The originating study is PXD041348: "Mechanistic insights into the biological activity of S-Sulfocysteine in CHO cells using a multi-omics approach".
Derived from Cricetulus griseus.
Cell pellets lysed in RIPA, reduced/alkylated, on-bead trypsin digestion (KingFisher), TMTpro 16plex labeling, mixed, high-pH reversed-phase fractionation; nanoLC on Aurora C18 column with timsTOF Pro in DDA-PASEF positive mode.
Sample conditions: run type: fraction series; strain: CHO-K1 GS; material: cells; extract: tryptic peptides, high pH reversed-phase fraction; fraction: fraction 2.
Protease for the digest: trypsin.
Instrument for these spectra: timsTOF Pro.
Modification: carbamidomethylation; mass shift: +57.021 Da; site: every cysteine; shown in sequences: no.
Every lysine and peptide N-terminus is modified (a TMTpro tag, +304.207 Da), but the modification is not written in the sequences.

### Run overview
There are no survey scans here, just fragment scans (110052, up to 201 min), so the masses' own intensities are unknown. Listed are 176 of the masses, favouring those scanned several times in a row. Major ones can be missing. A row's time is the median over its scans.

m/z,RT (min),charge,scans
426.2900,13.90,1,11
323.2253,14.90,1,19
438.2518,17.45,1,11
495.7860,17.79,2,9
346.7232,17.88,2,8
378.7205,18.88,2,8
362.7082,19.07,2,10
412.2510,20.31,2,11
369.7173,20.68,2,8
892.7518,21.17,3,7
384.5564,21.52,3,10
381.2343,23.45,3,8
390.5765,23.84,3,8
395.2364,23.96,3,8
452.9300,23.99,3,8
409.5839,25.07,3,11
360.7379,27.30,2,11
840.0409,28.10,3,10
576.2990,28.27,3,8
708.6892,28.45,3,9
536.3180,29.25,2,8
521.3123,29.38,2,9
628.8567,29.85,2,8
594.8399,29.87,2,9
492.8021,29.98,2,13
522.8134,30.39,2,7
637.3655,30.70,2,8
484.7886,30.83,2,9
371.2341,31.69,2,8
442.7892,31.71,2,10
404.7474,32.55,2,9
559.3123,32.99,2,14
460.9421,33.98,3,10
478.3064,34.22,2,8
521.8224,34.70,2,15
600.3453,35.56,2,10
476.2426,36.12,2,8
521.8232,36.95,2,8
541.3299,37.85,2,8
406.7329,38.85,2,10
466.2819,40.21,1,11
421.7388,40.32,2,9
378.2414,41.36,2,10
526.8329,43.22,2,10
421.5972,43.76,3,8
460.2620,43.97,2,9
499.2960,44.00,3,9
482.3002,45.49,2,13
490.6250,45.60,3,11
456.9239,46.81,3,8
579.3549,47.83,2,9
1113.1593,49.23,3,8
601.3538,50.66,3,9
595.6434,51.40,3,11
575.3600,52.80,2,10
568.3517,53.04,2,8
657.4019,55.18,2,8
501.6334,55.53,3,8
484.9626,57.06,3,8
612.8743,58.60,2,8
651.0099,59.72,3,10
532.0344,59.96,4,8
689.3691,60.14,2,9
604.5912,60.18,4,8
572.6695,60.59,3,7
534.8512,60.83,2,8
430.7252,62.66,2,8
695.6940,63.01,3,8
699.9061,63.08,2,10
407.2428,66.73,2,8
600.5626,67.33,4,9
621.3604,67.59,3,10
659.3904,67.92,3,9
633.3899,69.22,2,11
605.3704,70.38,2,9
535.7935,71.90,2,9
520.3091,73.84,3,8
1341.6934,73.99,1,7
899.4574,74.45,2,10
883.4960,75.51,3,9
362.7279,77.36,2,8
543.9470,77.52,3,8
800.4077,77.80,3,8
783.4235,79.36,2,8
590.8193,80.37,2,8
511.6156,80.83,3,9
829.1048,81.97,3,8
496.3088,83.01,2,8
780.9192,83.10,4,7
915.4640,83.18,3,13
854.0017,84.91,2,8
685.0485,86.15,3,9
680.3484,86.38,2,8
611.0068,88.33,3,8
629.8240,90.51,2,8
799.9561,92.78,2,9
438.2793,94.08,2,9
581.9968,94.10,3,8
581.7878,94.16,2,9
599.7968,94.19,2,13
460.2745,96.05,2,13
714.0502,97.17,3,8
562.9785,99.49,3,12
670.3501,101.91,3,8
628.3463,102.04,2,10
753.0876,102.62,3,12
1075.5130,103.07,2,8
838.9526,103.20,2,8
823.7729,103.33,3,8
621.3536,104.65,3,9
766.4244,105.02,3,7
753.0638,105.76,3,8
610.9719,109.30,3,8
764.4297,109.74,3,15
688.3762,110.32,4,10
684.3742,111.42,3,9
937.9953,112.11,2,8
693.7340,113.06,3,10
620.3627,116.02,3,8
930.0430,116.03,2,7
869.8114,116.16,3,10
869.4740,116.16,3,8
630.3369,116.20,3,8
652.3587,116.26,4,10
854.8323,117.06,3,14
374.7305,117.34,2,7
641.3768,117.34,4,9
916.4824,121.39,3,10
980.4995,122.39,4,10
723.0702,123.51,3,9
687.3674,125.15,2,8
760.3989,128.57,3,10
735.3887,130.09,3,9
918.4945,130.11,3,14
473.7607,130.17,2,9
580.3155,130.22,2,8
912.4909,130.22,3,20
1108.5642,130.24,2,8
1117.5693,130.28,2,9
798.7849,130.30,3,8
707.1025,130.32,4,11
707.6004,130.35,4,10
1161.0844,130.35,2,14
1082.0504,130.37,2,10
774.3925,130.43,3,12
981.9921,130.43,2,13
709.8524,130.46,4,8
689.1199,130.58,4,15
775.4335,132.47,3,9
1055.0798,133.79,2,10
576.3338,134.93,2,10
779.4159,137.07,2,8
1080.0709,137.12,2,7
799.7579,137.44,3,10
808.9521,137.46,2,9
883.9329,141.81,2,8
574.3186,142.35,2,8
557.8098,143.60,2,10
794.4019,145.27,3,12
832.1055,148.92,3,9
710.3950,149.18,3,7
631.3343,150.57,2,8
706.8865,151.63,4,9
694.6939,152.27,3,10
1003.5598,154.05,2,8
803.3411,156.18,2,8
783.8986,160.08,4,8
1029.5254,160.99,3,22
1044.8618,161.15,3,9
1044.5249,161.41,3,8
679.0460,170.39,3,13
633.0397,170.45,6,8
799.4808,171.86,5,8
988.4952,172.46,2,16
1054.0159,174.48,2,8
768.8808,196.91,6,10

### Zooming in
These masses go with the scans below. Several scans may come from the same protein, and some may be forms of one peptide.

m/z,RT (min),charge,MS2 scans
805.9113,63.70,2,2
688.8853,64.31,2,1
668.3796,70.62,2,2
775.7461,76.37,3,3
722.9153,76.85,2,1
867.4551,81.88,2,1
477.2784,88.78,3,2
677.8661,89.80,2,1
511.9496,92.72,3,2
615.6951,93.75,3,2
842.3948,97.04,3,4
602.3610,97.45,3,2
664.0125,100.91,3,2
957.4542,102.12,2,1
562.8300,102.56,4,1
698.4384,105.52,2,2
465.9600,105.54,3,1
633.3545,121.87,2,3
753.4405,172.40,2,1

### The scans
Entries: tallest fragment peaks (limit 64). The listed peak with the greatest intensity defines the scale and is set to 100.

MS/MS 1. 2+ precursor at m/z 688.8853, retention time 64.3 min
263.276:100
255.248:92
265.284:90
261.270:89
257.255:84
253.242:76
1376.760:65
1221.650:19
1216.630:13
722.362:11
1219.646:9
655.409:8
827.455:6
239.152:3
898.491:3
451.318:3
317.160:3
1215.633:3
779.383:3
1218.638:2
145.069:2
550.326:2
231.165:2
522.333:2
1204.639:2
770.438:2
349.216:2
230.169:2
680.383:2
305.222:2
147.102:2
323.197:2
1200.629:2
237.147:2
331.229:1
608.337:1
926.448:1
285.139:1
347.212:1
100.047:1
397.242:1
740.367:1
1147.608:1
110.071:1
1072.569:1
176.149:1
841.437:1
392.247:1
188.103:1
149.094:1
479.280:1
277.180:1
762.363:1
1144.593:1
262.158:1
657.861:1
Possible sequences:
1) SSAGDGFK: 0.90
Protein: Sterol carrier protein 2 (Scp2, G3GW11)
Identified fragments:
392.247,b1
451.318,y1
479.280,b2
655.409,y3
722.362,b5
770.438,y4
779.383,b6
827.455,y5
898.491,y6
926.448,b7
1376.760,precursor

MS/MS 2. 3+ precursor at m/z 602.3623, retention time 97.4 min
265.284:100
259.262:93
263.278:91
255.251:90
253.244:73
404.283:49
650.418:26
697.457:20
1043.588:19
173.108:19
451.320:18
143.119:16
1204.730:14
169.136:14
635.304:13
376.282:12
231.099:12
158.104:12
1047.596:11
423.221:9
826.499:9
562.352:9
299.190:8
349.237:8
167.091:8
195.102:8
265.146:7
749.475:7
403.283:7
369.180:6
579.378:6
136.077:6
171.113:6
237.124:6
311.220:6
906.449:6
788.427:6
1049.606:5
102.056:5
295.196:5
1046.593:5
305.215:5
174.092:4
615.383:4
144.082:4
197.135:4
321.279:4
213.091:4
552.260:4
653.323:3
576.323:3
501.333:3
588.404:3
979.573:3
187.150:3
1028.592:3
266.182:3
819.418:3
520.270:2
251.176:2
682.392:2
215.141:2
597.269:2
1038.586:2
Possible sequences:
1) VPPVEETVAQK: 0.99
Protein: tRNA N(3)-cytidine methyltransferase (Mettl2a, A0A8C2QNY4)
Identified fragments:
102.056,E immonium
305.215,cleaved tag
404.283,b1
451.320,y1
501.333,b2
562.352,y2-NH3
579.378,y2
650.418,y3
697.457,b4
826.499,b5
979.573,y6
1038.586,b7-H2O

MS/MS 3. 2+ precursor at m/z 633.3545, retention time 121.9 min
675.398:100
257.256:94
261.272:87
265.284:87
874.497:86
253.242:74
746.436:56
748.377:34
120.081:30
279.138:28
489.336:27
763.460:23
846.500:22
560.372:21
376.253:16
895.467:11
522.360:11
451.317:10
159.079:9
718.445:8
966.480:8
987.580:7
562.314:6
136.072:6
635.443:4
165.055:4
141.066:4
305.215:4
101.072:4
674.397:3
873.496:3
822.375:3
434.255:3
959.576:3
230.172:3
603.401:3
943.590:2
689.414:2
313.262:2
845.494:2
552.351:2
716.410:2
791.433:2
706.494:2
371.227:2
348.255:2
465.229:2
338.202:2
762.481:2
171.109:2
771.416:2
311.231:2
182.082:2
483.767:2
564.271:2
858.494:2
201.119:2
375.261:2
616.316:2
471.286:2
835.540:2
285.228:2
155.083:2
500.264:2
Possible sequences:
1) ALADAQIPY: 0.99
Protein: Sterol carrier protein 2 (Scp2, G3GW11)
Identified fragments:
101.072,Q immonium
182.082,y1
279.138,y2
305.215,cleaved tag
348.255,a1
376.253,b1
489.336,b2
560.372,b3
675.398,b4
718.445,a5
746.436,b5
846.500,a6
874.497,b6
987.580,b7

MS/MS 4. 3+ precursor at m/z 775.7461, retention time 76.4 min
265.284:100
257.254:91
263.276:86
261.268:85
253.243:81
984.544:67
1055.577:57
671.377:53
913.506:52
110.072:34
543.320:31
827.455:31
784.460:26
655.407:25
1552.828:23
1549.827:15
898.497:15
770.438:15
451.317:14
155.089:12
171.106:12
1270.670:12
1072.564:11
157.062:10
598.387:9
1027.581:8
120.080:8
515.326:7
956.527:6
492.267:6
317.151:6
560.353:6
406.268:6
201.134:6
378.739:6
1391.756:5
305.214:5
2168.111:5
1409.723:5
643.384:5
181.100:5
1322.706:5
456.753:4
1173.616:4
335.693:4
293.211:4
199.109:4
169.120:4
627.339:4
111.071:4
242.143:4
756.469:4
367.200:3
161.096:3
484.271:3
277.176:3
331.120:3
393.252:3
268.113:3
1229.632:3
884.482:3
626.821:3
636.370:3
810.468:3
Compared with scan 1, the neutral mass is about 948.46 Da heavier. Recurring here: scan 1's y1, y3, y4, y5 and y6.
Possible sequences:
1) THQIEAAPTSSAGDGFK: 0.99
Protein: Sterol carrier protein 2 (Scp2, G3GW11)
Identified fragments:
110.072,H immonium
120.080,F immonium
199.109,PT internal
305.214,cleaved tag
406.268,b1
451.317,y1
515.326,a2
543.320,b2
598.387,y2
626.821,y10-H2O++
627.339,b9++
643.384,a3
655.407,y3
671.377,b3
756.469,a4
770.438,y4
784.460,b4
827.455,y5
898.497,y6
913.506,b5
984.544,b6
1027.581,a7
1055.577,b7
1072.564,y8
1173.616,y9
1270.670,y10
1322.706,b10-H2O
1409.723,b11-H2O

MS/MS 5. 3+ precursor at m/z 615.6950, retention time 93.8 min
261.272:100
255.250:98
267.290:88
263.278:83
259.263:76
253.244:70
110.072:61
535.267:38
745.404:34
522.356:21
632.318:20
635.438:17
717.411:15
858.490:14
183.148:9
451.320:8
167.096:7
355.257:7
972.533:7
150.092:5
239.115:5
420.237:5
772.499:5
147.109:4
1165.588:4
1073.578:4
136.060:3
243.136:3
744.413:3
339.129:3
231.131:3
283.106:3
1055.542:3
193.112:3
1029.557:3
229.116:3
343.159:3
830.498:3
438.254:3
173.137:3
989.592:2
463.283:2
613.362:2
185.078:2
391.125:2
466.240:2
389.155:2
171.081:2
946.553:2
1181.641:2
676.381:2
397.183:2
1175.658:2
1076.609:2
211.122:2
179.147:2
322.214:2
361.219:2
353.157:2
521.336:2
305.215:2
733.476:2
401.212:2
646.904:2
Possible sequences:
1) DDPIINTHLAK: 0.99
Protein: 26S proteasome non-ATPase regulatory subunit 11 (Psmd11, A0A8C2M5J1)
Identified fragments:
110.072,H immonium
305.215,cleaved tag
353.157,NTH internal
420.237,b1
451.320,y1
466.240,INTH internal
522.356,y2
535.267,b2
632.318,b3
635.438,y3
646.904,y9-H2O++
676.381,PIINTH internal
717.411,a4
745.404,b4
772.499,y4
830.498,a5
858.490,b5
972.533,b6
1073.578,b7

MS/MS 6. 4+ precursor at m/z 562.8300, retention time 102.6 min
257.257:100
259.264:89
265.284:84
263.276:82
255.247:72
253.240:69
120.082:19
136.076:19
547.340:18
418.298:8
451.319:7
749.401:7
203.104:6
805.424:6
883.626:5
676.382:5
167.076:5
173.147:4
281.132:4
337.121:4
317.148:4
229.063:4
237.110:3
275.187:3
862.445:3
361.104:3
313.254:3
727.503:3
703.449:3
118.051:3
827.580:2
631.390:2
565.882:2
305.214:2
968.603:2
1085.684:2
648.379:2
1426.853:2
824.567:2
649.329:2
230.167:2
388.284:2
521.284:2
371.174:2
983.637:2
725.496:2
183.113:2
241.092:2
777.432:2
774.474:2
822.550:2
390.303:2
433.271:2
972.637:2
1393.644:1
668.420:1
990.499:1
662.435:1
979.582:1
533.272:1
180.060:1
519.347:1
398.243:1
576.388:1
Possible sequences:
1) LEEEGEQFVKK: 0.90
Protein: Sterol carrier protein 2 (Scp2, G3GW11)
Identified fragments:
120.082,F immonium
305.214,cleaved tag
390.303,a1
418.298,b1
451.319,y1
519.347,a2
547.340,b2
676.382,b3
777.432,a4
805.424,b4
862.445,b5
883.626,y2
1426.853,y7-NH3

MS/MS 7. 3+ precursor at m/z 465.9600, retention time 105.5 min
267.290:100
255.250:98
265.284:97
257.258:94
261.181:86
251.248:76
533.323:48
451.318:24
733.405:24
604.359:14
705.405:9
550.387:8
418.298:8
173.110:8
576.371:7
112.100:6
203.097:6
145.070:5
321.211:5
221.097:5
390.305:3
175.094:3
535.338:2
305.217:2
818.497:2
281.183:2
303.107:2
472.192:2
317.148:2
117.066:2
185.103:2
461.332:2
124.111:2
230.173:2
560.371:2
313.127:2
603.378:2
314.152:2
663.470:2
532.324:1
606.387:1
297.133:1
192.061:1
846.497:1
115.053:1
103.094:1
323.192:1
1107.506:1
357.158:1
Possible sequences:
1) LDAELVK: 0.99
Protein: Charged multivesicular body protein 5 (Chmp5, A0A8C2MG87)
Identified fragments:
390.305,a1
418.298,b1
451.318,y1
533.323,b2
550.387,y2
576.371,a3
604.359,b3
663.470,y3
705.405,a4
733.405,b4

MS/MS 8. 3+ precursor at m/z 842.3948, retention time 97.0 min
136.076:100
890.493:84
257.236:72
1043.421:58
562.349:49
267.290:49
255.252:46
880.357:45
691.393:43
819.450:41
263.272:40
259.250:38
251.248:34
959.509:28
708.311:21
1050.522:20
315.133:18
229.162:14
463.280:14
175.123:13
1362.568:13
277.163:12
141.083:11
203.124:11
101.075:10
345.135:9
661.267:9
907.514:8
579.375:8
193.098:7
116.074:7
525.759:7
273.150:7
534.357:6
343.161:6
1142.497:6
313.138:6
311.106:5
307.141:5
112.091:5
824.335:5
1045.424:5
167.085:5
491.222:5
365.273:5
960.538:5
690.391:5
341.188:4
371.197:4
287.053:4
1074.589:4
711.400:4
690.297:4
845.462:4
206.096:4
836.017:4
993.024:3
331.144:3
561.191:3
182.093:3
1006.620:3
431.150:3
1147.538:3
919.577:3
Possible sequences:
1) SAVEQACIGYVYGDSTCGQR: 0.99
Protein: Sterol carrier protein 2 (Scp2, G3GW11)
Identified fragments:
136.076,Y immonium
331.144,CIG internal
463.280,b2
534.357,a3
562.349,b3
690.297,y6-H2O
691.393,b4
708.311,y6
819.450,b5
880.357,y8
890.493,b6
1043.421,y9
1050.522,b7
1142.497,y10
1362.568,y12

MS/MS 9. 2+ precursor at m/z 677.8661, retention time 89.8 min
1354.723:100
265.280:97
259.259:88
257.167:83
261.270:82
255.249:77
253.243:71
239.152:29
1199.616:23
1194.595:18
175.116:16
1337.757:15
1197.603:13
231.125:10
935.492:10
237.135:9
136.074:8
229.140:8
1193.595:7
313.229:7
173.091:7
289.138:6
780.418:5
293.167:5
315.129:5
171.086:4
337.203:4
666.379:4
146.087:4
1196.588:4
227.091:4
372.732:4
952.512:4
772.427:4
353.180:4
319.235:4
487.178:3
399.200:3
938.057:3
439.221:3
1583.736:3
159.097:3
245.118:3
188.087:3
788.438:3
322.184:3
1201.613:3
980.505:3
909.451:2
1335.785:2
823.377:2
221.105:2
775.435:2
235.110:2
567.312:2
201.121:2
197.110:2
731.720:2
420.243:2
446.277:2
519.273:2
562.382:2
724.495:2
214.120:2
Possible sequences:
1) DFVNEAISR: 0.90
Protein: 5-cytosine rRNA methyltransferase NSUN4 (Nsun4, G3GYM9)
Identified fragments:
175.116,y1
420.243,b1
446.277,y4
567.312,b2
666.379,b3
780.418,b4
788.438,y7
909.451,b5
935.492,y8
952.512,a6
980.505,b6
1354.723,precursor

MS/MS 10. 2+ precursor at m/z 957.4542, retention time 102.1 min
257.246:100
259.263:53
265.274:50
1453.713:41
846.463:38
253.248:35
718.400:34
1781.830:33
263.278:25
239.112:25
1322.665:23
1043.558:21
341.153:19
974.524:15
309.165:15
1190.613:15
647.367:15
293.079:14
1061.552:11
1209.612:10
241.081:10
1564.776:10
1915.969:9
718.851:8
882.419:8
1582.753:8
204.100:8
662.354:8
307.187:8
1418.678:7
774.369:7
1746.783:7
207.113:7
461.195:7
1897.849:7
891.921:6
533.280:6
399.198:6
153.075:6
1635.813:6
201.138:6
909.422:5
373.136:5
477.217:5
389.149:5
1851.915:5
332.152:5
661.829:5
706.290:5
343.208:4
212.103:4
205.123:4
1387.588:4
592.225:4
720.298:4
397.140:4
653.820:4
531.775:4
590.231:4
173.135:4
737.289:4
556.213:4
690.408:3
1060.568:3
Possible sequences:
1) DNLAQQSFNMEQAN: 0.99
Protein: Charged multivesicular body protein 5 (Chmp5, A0A8C2MG87)
Identified fragments:
204.100,y2
332.152,y3
389.149,MEQ internal
461.195,y4
647.367,b3
690.408,a4
706.290,y6
718.400,b4
846.463,b5
974.524,b6
1043.558,b7-H2O
1061.552,b7
1190.613,b8-H2O
1322.665,b9
1453.713,b10
1582.753,b11
1781.830,b13

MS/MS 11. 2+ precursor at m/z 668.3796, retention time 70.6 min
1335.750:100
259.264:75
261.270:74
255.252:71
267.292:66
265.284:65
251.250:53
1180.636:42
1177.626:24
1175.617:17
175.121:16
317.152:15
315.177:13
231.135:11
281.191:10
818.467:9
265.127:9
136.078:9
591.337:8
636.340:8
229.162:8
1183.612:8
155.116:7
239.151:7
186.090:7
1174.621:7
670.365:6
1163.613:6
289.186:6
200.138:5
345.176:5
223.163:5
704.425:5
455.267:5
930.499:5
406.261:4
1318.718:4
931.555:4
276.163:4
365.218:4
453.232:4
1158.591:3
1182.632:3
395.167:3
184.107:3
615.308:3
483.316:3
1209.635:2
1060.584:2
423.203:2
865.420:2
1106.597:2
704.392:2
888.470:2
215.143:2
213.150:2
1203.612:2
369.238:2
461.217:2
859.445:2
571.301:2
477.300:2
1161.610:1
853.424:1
Possible sequences:
1) TANINLETR: 0.90
Protein: Cleavage and polyadenylation specificity factor subunit 3 (Cpsf3, A0A8C2LYA8)
Identified fragments:
175.121,y1
276.163,y2
406.261,b1
477.300,b2
591.337,b3
615.308,y5-NH3
704.425,b4
818.467,b5
930.499,y8
931.555,b6
1060.584,b7
1335.750,precursor

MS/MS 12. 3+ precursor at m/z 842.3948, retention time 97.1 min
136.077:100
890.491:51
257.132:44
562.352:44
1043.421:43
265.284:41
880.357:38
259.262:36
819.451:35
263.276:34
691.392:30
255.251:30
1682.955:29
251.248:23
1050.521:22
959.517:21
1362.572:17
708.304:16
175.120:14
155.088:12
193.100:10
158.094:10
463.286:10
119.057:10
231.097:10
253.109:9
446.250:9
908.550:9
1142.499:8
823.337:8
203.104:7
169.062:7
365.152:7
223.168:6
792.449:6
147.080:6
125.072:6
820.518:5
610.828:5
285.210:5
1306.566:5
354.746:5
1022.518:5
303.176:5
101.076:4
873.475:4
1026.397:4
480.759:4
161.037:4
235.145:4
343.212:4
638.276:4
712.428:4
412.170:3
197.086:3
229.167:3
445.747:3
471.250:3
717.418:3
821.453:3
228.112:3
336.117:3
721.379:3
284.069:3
The same precursor as scan 8 and at about the same time. The peaks in common include that scan's b5, b6, b7, y6, y8, y9, y10 and y12.
Possible sequences:
1) SAVEQACIGYVYGDSTCGQR: 0.99
Protein: Sterol carrier protein 2 (Scp2, G3GW11)
Identified fragments:
136.077,Y immonium
158.094,y1-NH3
175.120,y1
303.176,y2
336.117,YGD internal
412.170,y7++
463.286,b2
562.352,b3
691.392,b4
708.304,y6
819.451,b5
823.337,y7
873.475,b6-NH3
880.357,y8
890.491,b6
1026.397,y9-NH3
1043.421,y9
1050.521,b7
1142.499,y10
1362.572,y12

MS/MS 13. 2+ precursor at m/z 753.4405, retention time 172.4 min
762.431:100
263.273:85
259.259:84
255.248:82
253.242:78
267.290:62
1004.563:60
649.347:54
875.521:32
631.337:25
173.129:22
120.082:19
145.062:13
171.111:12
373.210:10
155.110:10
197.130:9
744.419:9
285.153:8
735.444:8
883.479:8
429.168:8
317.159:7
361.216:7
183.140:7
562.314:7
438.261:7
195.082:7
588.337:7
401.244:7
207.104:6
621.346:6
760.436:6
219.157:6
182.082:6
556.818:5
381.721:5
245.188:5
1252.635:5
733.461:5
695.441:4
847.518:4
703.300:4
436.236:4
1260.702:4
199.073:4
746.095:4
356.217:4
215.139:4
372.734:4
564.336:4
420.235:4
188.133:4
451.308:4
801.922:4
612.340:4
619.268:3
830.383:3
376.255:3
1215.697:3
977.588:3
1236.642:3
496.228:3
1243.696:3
Possible sequences:
1) EQSILELGSLL: 0.99
Protein: 26S proteasome non-ATPase regulatory subunit 11 (Psmd11, A0A8C2M5J1)
Identified fragments:
245.188,y2
356.217,ILE internal
562.314,b2
621.346,a3
631.337,b3-H2O
649.347,b3
744.419,b4-H2O
762.431,b4
847.518,a5
875.521,b5
1004.563,b6
1243.696,b9-H2O

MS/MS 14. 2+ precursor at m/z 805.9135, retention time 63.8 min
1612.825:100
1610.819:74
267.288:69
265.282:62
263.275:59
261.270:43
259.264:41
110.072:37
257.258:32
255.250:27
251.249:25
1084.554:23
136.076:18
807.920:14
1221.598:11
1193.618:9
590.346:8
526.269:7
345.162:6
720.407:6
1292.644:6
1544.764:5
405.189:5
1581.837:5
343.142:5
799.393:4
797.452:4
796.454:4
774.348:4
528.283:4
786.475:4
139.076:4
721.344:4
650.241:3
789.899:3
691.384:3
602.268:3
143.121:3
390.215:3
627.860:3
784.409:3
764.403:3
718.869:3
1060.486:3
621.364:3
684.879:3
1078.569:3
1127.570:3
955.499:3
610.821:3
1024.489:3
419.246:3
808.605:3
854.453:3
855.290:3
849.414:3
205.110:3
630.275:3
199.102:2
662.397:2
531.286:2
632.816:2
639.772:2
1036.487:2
Possible sequences: unidentified

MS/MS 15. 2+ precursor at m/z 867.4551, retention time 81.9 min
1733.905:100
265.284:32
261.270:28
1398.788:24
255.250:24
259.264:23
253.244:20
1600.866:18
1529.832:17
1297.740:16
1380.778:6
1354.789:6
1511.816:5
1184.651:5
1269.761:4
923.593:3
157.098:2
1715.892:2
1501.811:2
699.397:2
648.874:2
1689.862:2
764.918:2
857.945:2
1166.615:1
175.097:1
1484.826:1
Possible sequences:
1) KADCTITMAD: 0.99
Protein: Sterol carrier protein 2 (Scp2, G3GW11)
Identified fragments:
1184.651,b5
1297.740,b6
1380.778,b7-H2O
1398.788,b7
1511.816,b8-H2O
1529.832,b8
1600.866,b9
1733.905,precursor

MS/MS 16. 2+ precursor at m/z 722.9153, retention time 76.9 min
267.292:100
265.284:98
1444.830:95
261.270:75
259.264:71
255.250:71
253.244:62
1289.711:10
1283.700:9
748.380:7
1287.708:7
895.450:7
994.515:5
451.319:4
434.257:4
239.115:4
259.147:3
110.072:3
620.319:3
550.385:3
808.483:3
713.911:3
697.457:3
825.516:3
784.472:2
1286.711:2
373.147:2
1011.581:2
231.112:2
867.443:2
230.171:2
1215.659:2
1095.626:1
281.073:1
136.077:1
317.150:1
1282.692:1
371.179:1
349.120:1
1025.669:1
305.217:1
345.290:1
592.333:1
Possible sequences:
1) EGEQFVK: 0.80
2) none of these: 0.20
Protein: Sterol carrier protein 2 (Scp2, G3GW11), if the peptide is right
Identified fragments:
305.217,cleaved tag
434.257,b1
451.319,y1
550.385,y2
592.333,a3
620.319,b3
697.457,y3
713.911,precursor-H2O++
748.380,b4
808.483,y4-NH3
825.516,y4
895.450,b5
994.515,b6
1011.581,y6
1444.830,precursor

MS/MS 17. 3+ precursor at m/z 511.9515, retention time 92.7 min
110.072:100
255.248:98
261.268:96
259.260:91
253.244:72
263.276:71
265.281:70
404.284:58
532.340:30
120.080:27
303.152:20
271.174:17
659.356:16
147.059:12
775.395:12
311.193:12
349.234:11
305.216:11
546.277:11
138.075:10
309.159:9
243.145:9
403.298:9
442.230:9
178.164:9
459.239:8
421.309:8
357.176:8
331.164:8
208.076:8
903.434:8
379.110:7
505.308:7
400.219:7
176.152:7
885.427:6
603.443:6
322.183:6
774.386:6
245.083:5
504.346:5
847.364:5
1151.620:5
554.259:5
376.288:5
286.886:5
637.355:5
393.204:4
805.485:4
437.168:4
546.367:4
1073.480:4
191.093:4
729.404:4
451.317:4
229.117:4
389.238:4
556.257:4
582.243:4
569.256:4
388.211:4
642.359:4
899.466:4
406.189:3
Possible sequences:
1) VQVEDLSHFR: 0.99
Protein: 5-cytosine rRNA methyltransferase NSUN4 (Nsun4, G3GYM9)
Identified fragments:
110.072,H immonium
120.080,F immonium
305.216,cleaved tag
322.183,y2
357.176,QVE internal
376.288,a1
404.284,b1
459.239,y3
504.346,a2
532.340,b2
546.277,y4
659.356,y5
774.386,y6
885.427,y7-H2O
903.434,y7

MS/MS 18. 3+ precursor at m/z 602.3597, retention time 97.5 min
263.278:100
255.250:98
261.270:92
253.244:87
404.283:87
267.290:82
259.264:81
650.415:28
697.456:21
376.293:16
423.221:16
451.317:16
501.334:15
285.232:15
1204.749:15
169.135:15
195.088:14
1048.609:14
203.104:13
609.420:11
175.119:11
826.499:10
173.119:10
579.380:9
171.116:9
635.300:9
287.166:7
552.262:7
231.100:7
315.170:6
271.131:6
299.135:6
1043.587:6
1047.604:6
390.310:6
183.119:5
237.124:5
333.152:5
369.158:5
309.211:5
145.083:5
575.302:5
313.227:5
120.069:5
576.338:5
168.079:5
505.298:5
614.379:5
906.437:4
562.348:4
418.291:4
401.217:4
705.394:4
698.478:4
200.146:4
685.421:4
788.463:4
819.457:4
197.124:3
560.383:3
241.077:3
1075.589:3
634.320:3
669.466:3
Same precursor as scan 2 and at about the same time. The peaks in common include scan 2's b1, b2, b4, b5, y1, y2 and y3.
Possible sequences:
1) VPPVEETVAQK: 0.99
Protein: tRNA N(3)-cytidine methyltransferase (Mettl2a, A0A8C2QNY4)
Identified fragments:
404.283,b1
451.317,y1
501.334,b2
562.348,y2-NH3
579.380,y2
650.415,y3
669.466,a4
697.456,b4
826.499,b5

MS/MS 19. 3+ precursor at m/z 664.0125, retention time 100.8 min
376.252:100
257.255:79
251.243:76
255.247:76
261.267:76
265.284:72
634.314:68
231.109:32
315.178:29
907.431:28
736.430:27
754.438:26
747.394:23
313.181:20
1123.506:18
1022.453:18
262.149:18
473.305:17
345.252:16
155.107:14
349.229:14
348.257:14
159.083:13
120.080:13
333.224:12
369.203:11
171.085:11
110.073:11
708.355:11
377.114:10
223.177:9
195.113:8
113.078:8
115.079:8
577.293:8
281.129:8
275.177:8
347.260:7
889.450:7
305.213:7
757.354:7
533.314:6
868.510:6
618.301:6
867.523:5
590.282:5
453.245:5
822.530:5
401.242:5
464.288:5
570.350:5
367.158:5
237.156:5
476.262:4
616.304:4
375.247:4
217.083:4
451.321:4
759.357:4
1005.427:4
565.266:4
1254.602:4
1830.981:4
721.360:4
Possible sequences:
1) APPPSLTDCIGTVDSR: 0.99
Protein: Charged multivesicular body protein 5 (Chmp5, A0A8C2MG87)
Identified fragments:
262.149,y2
305.213,cleaved tag
348.257,a1
376.252,b1
377.114,TDC internal
473.305,b2
570.350,b3
577.293,y5
616.304,y6-H2O
634.314,y6
736.430,b5-H2O
747.394,y7
754.438,b5
759.357,y14++
867.523,b6
907.431,y8
1005.427,y9-NH3
1022.453,y9
1123.506,y10

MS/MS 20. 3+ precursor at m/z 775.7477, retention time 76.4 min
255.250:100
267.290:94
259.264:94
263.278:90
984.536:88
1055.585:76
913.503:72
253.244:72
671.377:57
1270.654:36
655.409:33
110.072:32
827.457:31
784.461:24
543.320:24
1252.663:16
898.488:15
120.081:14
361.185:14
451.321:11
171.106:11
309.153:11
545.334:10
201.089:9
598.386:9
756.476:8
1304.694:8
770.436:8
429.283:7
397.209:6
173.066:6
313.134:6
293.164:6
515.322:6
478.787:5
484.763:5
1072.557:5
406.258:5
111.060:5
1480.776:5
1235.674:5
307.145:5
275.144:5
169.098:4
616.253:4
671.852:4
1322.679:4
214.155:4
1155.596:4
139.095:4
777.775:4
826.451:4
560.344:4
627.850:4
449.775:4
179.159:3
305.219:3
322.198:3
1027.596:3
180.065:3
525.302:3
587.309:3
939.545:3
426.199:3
Same precursor as scan 4 and at about the same time. The peaks in common include scan 4's y1, y2, y3, y4, y5, y6, y8 and y10.
Possible sequences:
1) THQIEAAPTSSAGDGFK: 0.99
Protein: Sterol carrier protein 2 (Scp2, G3GW11)
Identified fragments:
110.072,H immonium
120.081,F immonium
169.098,AP internal
406.258,b1
451.321,y1
515.322,a2
543.320,b2
587.309,y9++
598.386,y2
655.409,y3
671.377,b3
770.436,y4
784.461,b4
827.457,y5
898.488,y6
913.503,b5
984.536,b6
1055.585,b7
1072.557,y8
1155.596,y9-H2O
1235.674,b9-H2O
1270.654,y10
1480.776,b12-H2O

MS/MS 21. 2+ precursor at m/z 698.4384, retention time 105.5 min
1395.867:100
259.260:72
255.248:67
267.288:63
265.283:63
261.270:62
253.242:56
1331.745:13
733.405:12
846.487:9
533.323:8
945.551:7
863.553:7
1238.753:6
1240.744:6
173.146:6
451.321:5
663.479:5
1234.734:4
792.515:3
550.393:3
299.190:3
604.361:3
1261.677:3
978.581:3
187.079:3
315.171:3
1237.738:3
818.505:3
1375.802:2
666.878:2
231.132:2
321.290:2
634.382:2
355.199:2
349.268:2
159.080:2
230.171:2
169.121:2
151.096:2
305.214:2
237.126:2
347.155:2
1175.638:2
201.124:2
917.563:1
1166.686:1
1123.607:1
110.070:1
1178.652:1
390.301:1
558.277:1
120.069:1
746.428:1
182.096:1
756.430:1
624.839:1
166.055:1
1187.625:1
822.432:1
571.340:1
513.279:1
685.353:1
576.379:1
Same neutral mass as scan 7, at another charge and at about the same time. The peaks in common include scan 7's b2, b3, b4, y1, y2 and y3.
Possible sequences:
1) LDAELVK: 0.90
Protein: Charged multivesicular body protein 5 (Chmp5, A0A8C2MG87)
Identified fragments:
305.214,cleaved tag
390.301,a1
451.321,y1
533.323,b2
550.393,y2
604.361,b3
663.479,y3
733.405,b4
792.515,y4
846.487,b5
863.553,y5
917.563,a6
945.551,b6
978.581,y6
1395.867,precursor

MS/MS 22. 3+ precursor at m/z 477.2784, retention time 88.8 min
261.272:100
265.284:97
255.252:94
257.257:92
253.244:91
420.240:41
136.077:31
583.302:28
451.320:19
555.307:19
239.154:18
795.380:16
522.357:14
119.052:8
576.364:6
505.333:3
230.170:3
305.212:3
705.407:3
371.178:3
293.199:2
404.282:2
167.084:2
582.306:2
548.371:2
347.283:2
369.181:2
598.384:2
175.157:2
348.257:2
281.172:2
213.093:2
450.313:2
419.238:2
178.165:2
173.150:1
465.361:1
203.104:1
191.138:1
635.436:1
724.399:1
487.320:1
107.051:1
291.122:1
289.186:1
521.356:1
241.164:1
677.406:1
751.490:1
Possible sequences:
1) DYPDLAK: 0.98
Protein: Sterol carrier protein 2 (Scp2, G3GW11)
Identified fragments:
136.077,Y immonium
305.212,cleaved tag
420.240,b1
451.320,y1
505.333,y2-NH3
522.357,y2
555.307,a2
583.302,b2
635.436,y3
795.380,b4

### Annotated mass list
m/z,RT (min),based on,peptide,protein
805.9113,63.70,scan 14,no label,-
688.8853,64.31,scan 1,SSAGDGFK,Scp2
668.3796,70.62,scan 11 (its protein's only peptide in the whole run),TANINLETR,Cpsf3 (rests on one peptide)
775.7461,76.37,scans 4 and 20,THQIEAAPTSSAGDGFK,Scp2
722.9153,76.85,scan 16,EGEQFVK (uncertain),"Scp2, if the peptide is right"
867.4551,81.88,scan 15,KADCTITMAD,Scp2
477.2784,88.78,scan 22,DYPDLAK,Scp2
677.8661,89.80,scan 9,DFVNEAISR,Nsun4
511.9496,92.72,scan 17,VQVEDLSHFR,Nsun4
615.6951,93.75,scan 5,DDPIINTHLAK,Psmd11
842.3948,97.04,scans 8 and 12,SAVEQACIGYVYGDSTCGQR,Scp2
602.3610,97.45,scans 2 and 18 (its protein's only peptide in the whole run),VPPVEETVAQK,Mettl2a (rests on one peptide)
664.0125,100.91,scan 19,APPPSLTDCIGTVDSR,Chmp5
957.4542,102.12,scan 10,DNLAQQSFNMEQAN,Chmp5
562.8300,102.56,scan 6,LEEEGEQFVKK,Scp2
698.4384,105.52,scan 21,LDAELVK,Chmp5
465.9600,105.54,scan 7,LDAELVK,Chmp5
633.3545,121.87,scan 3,ALADAQIPY,Scp2
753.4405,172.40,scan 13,EQSILELGSLL,Psmd11

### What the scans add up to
- Scans 1, 3, 4, 6, 8, 12, 15, 20 and 22: 7 peptides of Sterol carrier protein 2 (Scp2, G3GW11). These scans cover residues 34-40, 46-74, 416-432, 444-454 and 492-501 of its 547 residues. Scan 16 may belong here too.
- Scans 5 and 13: 2 peptides of 26S proteasome non-ATPase regulatory subunit 11 (Psmd11, A0A8C2M5J1). These scans cover residues 47-57 and 315-325 of its 422 residues.
- Scans 7, 10, 19 and 21: 3 peptides of Charged multivesicular body protein 5 (Chmp5, A0A8C2MG87). These scans cover residues 12-27, 38-44 and 80-93 of its 219 residues.
- Scans 9 and 17: 2 peptides of 5-cytosine rRNA methyltransferase NSUN4 (Nsun4, G3GYM9). These scans cover residues 97-105 and 333-342 of its 381 residues.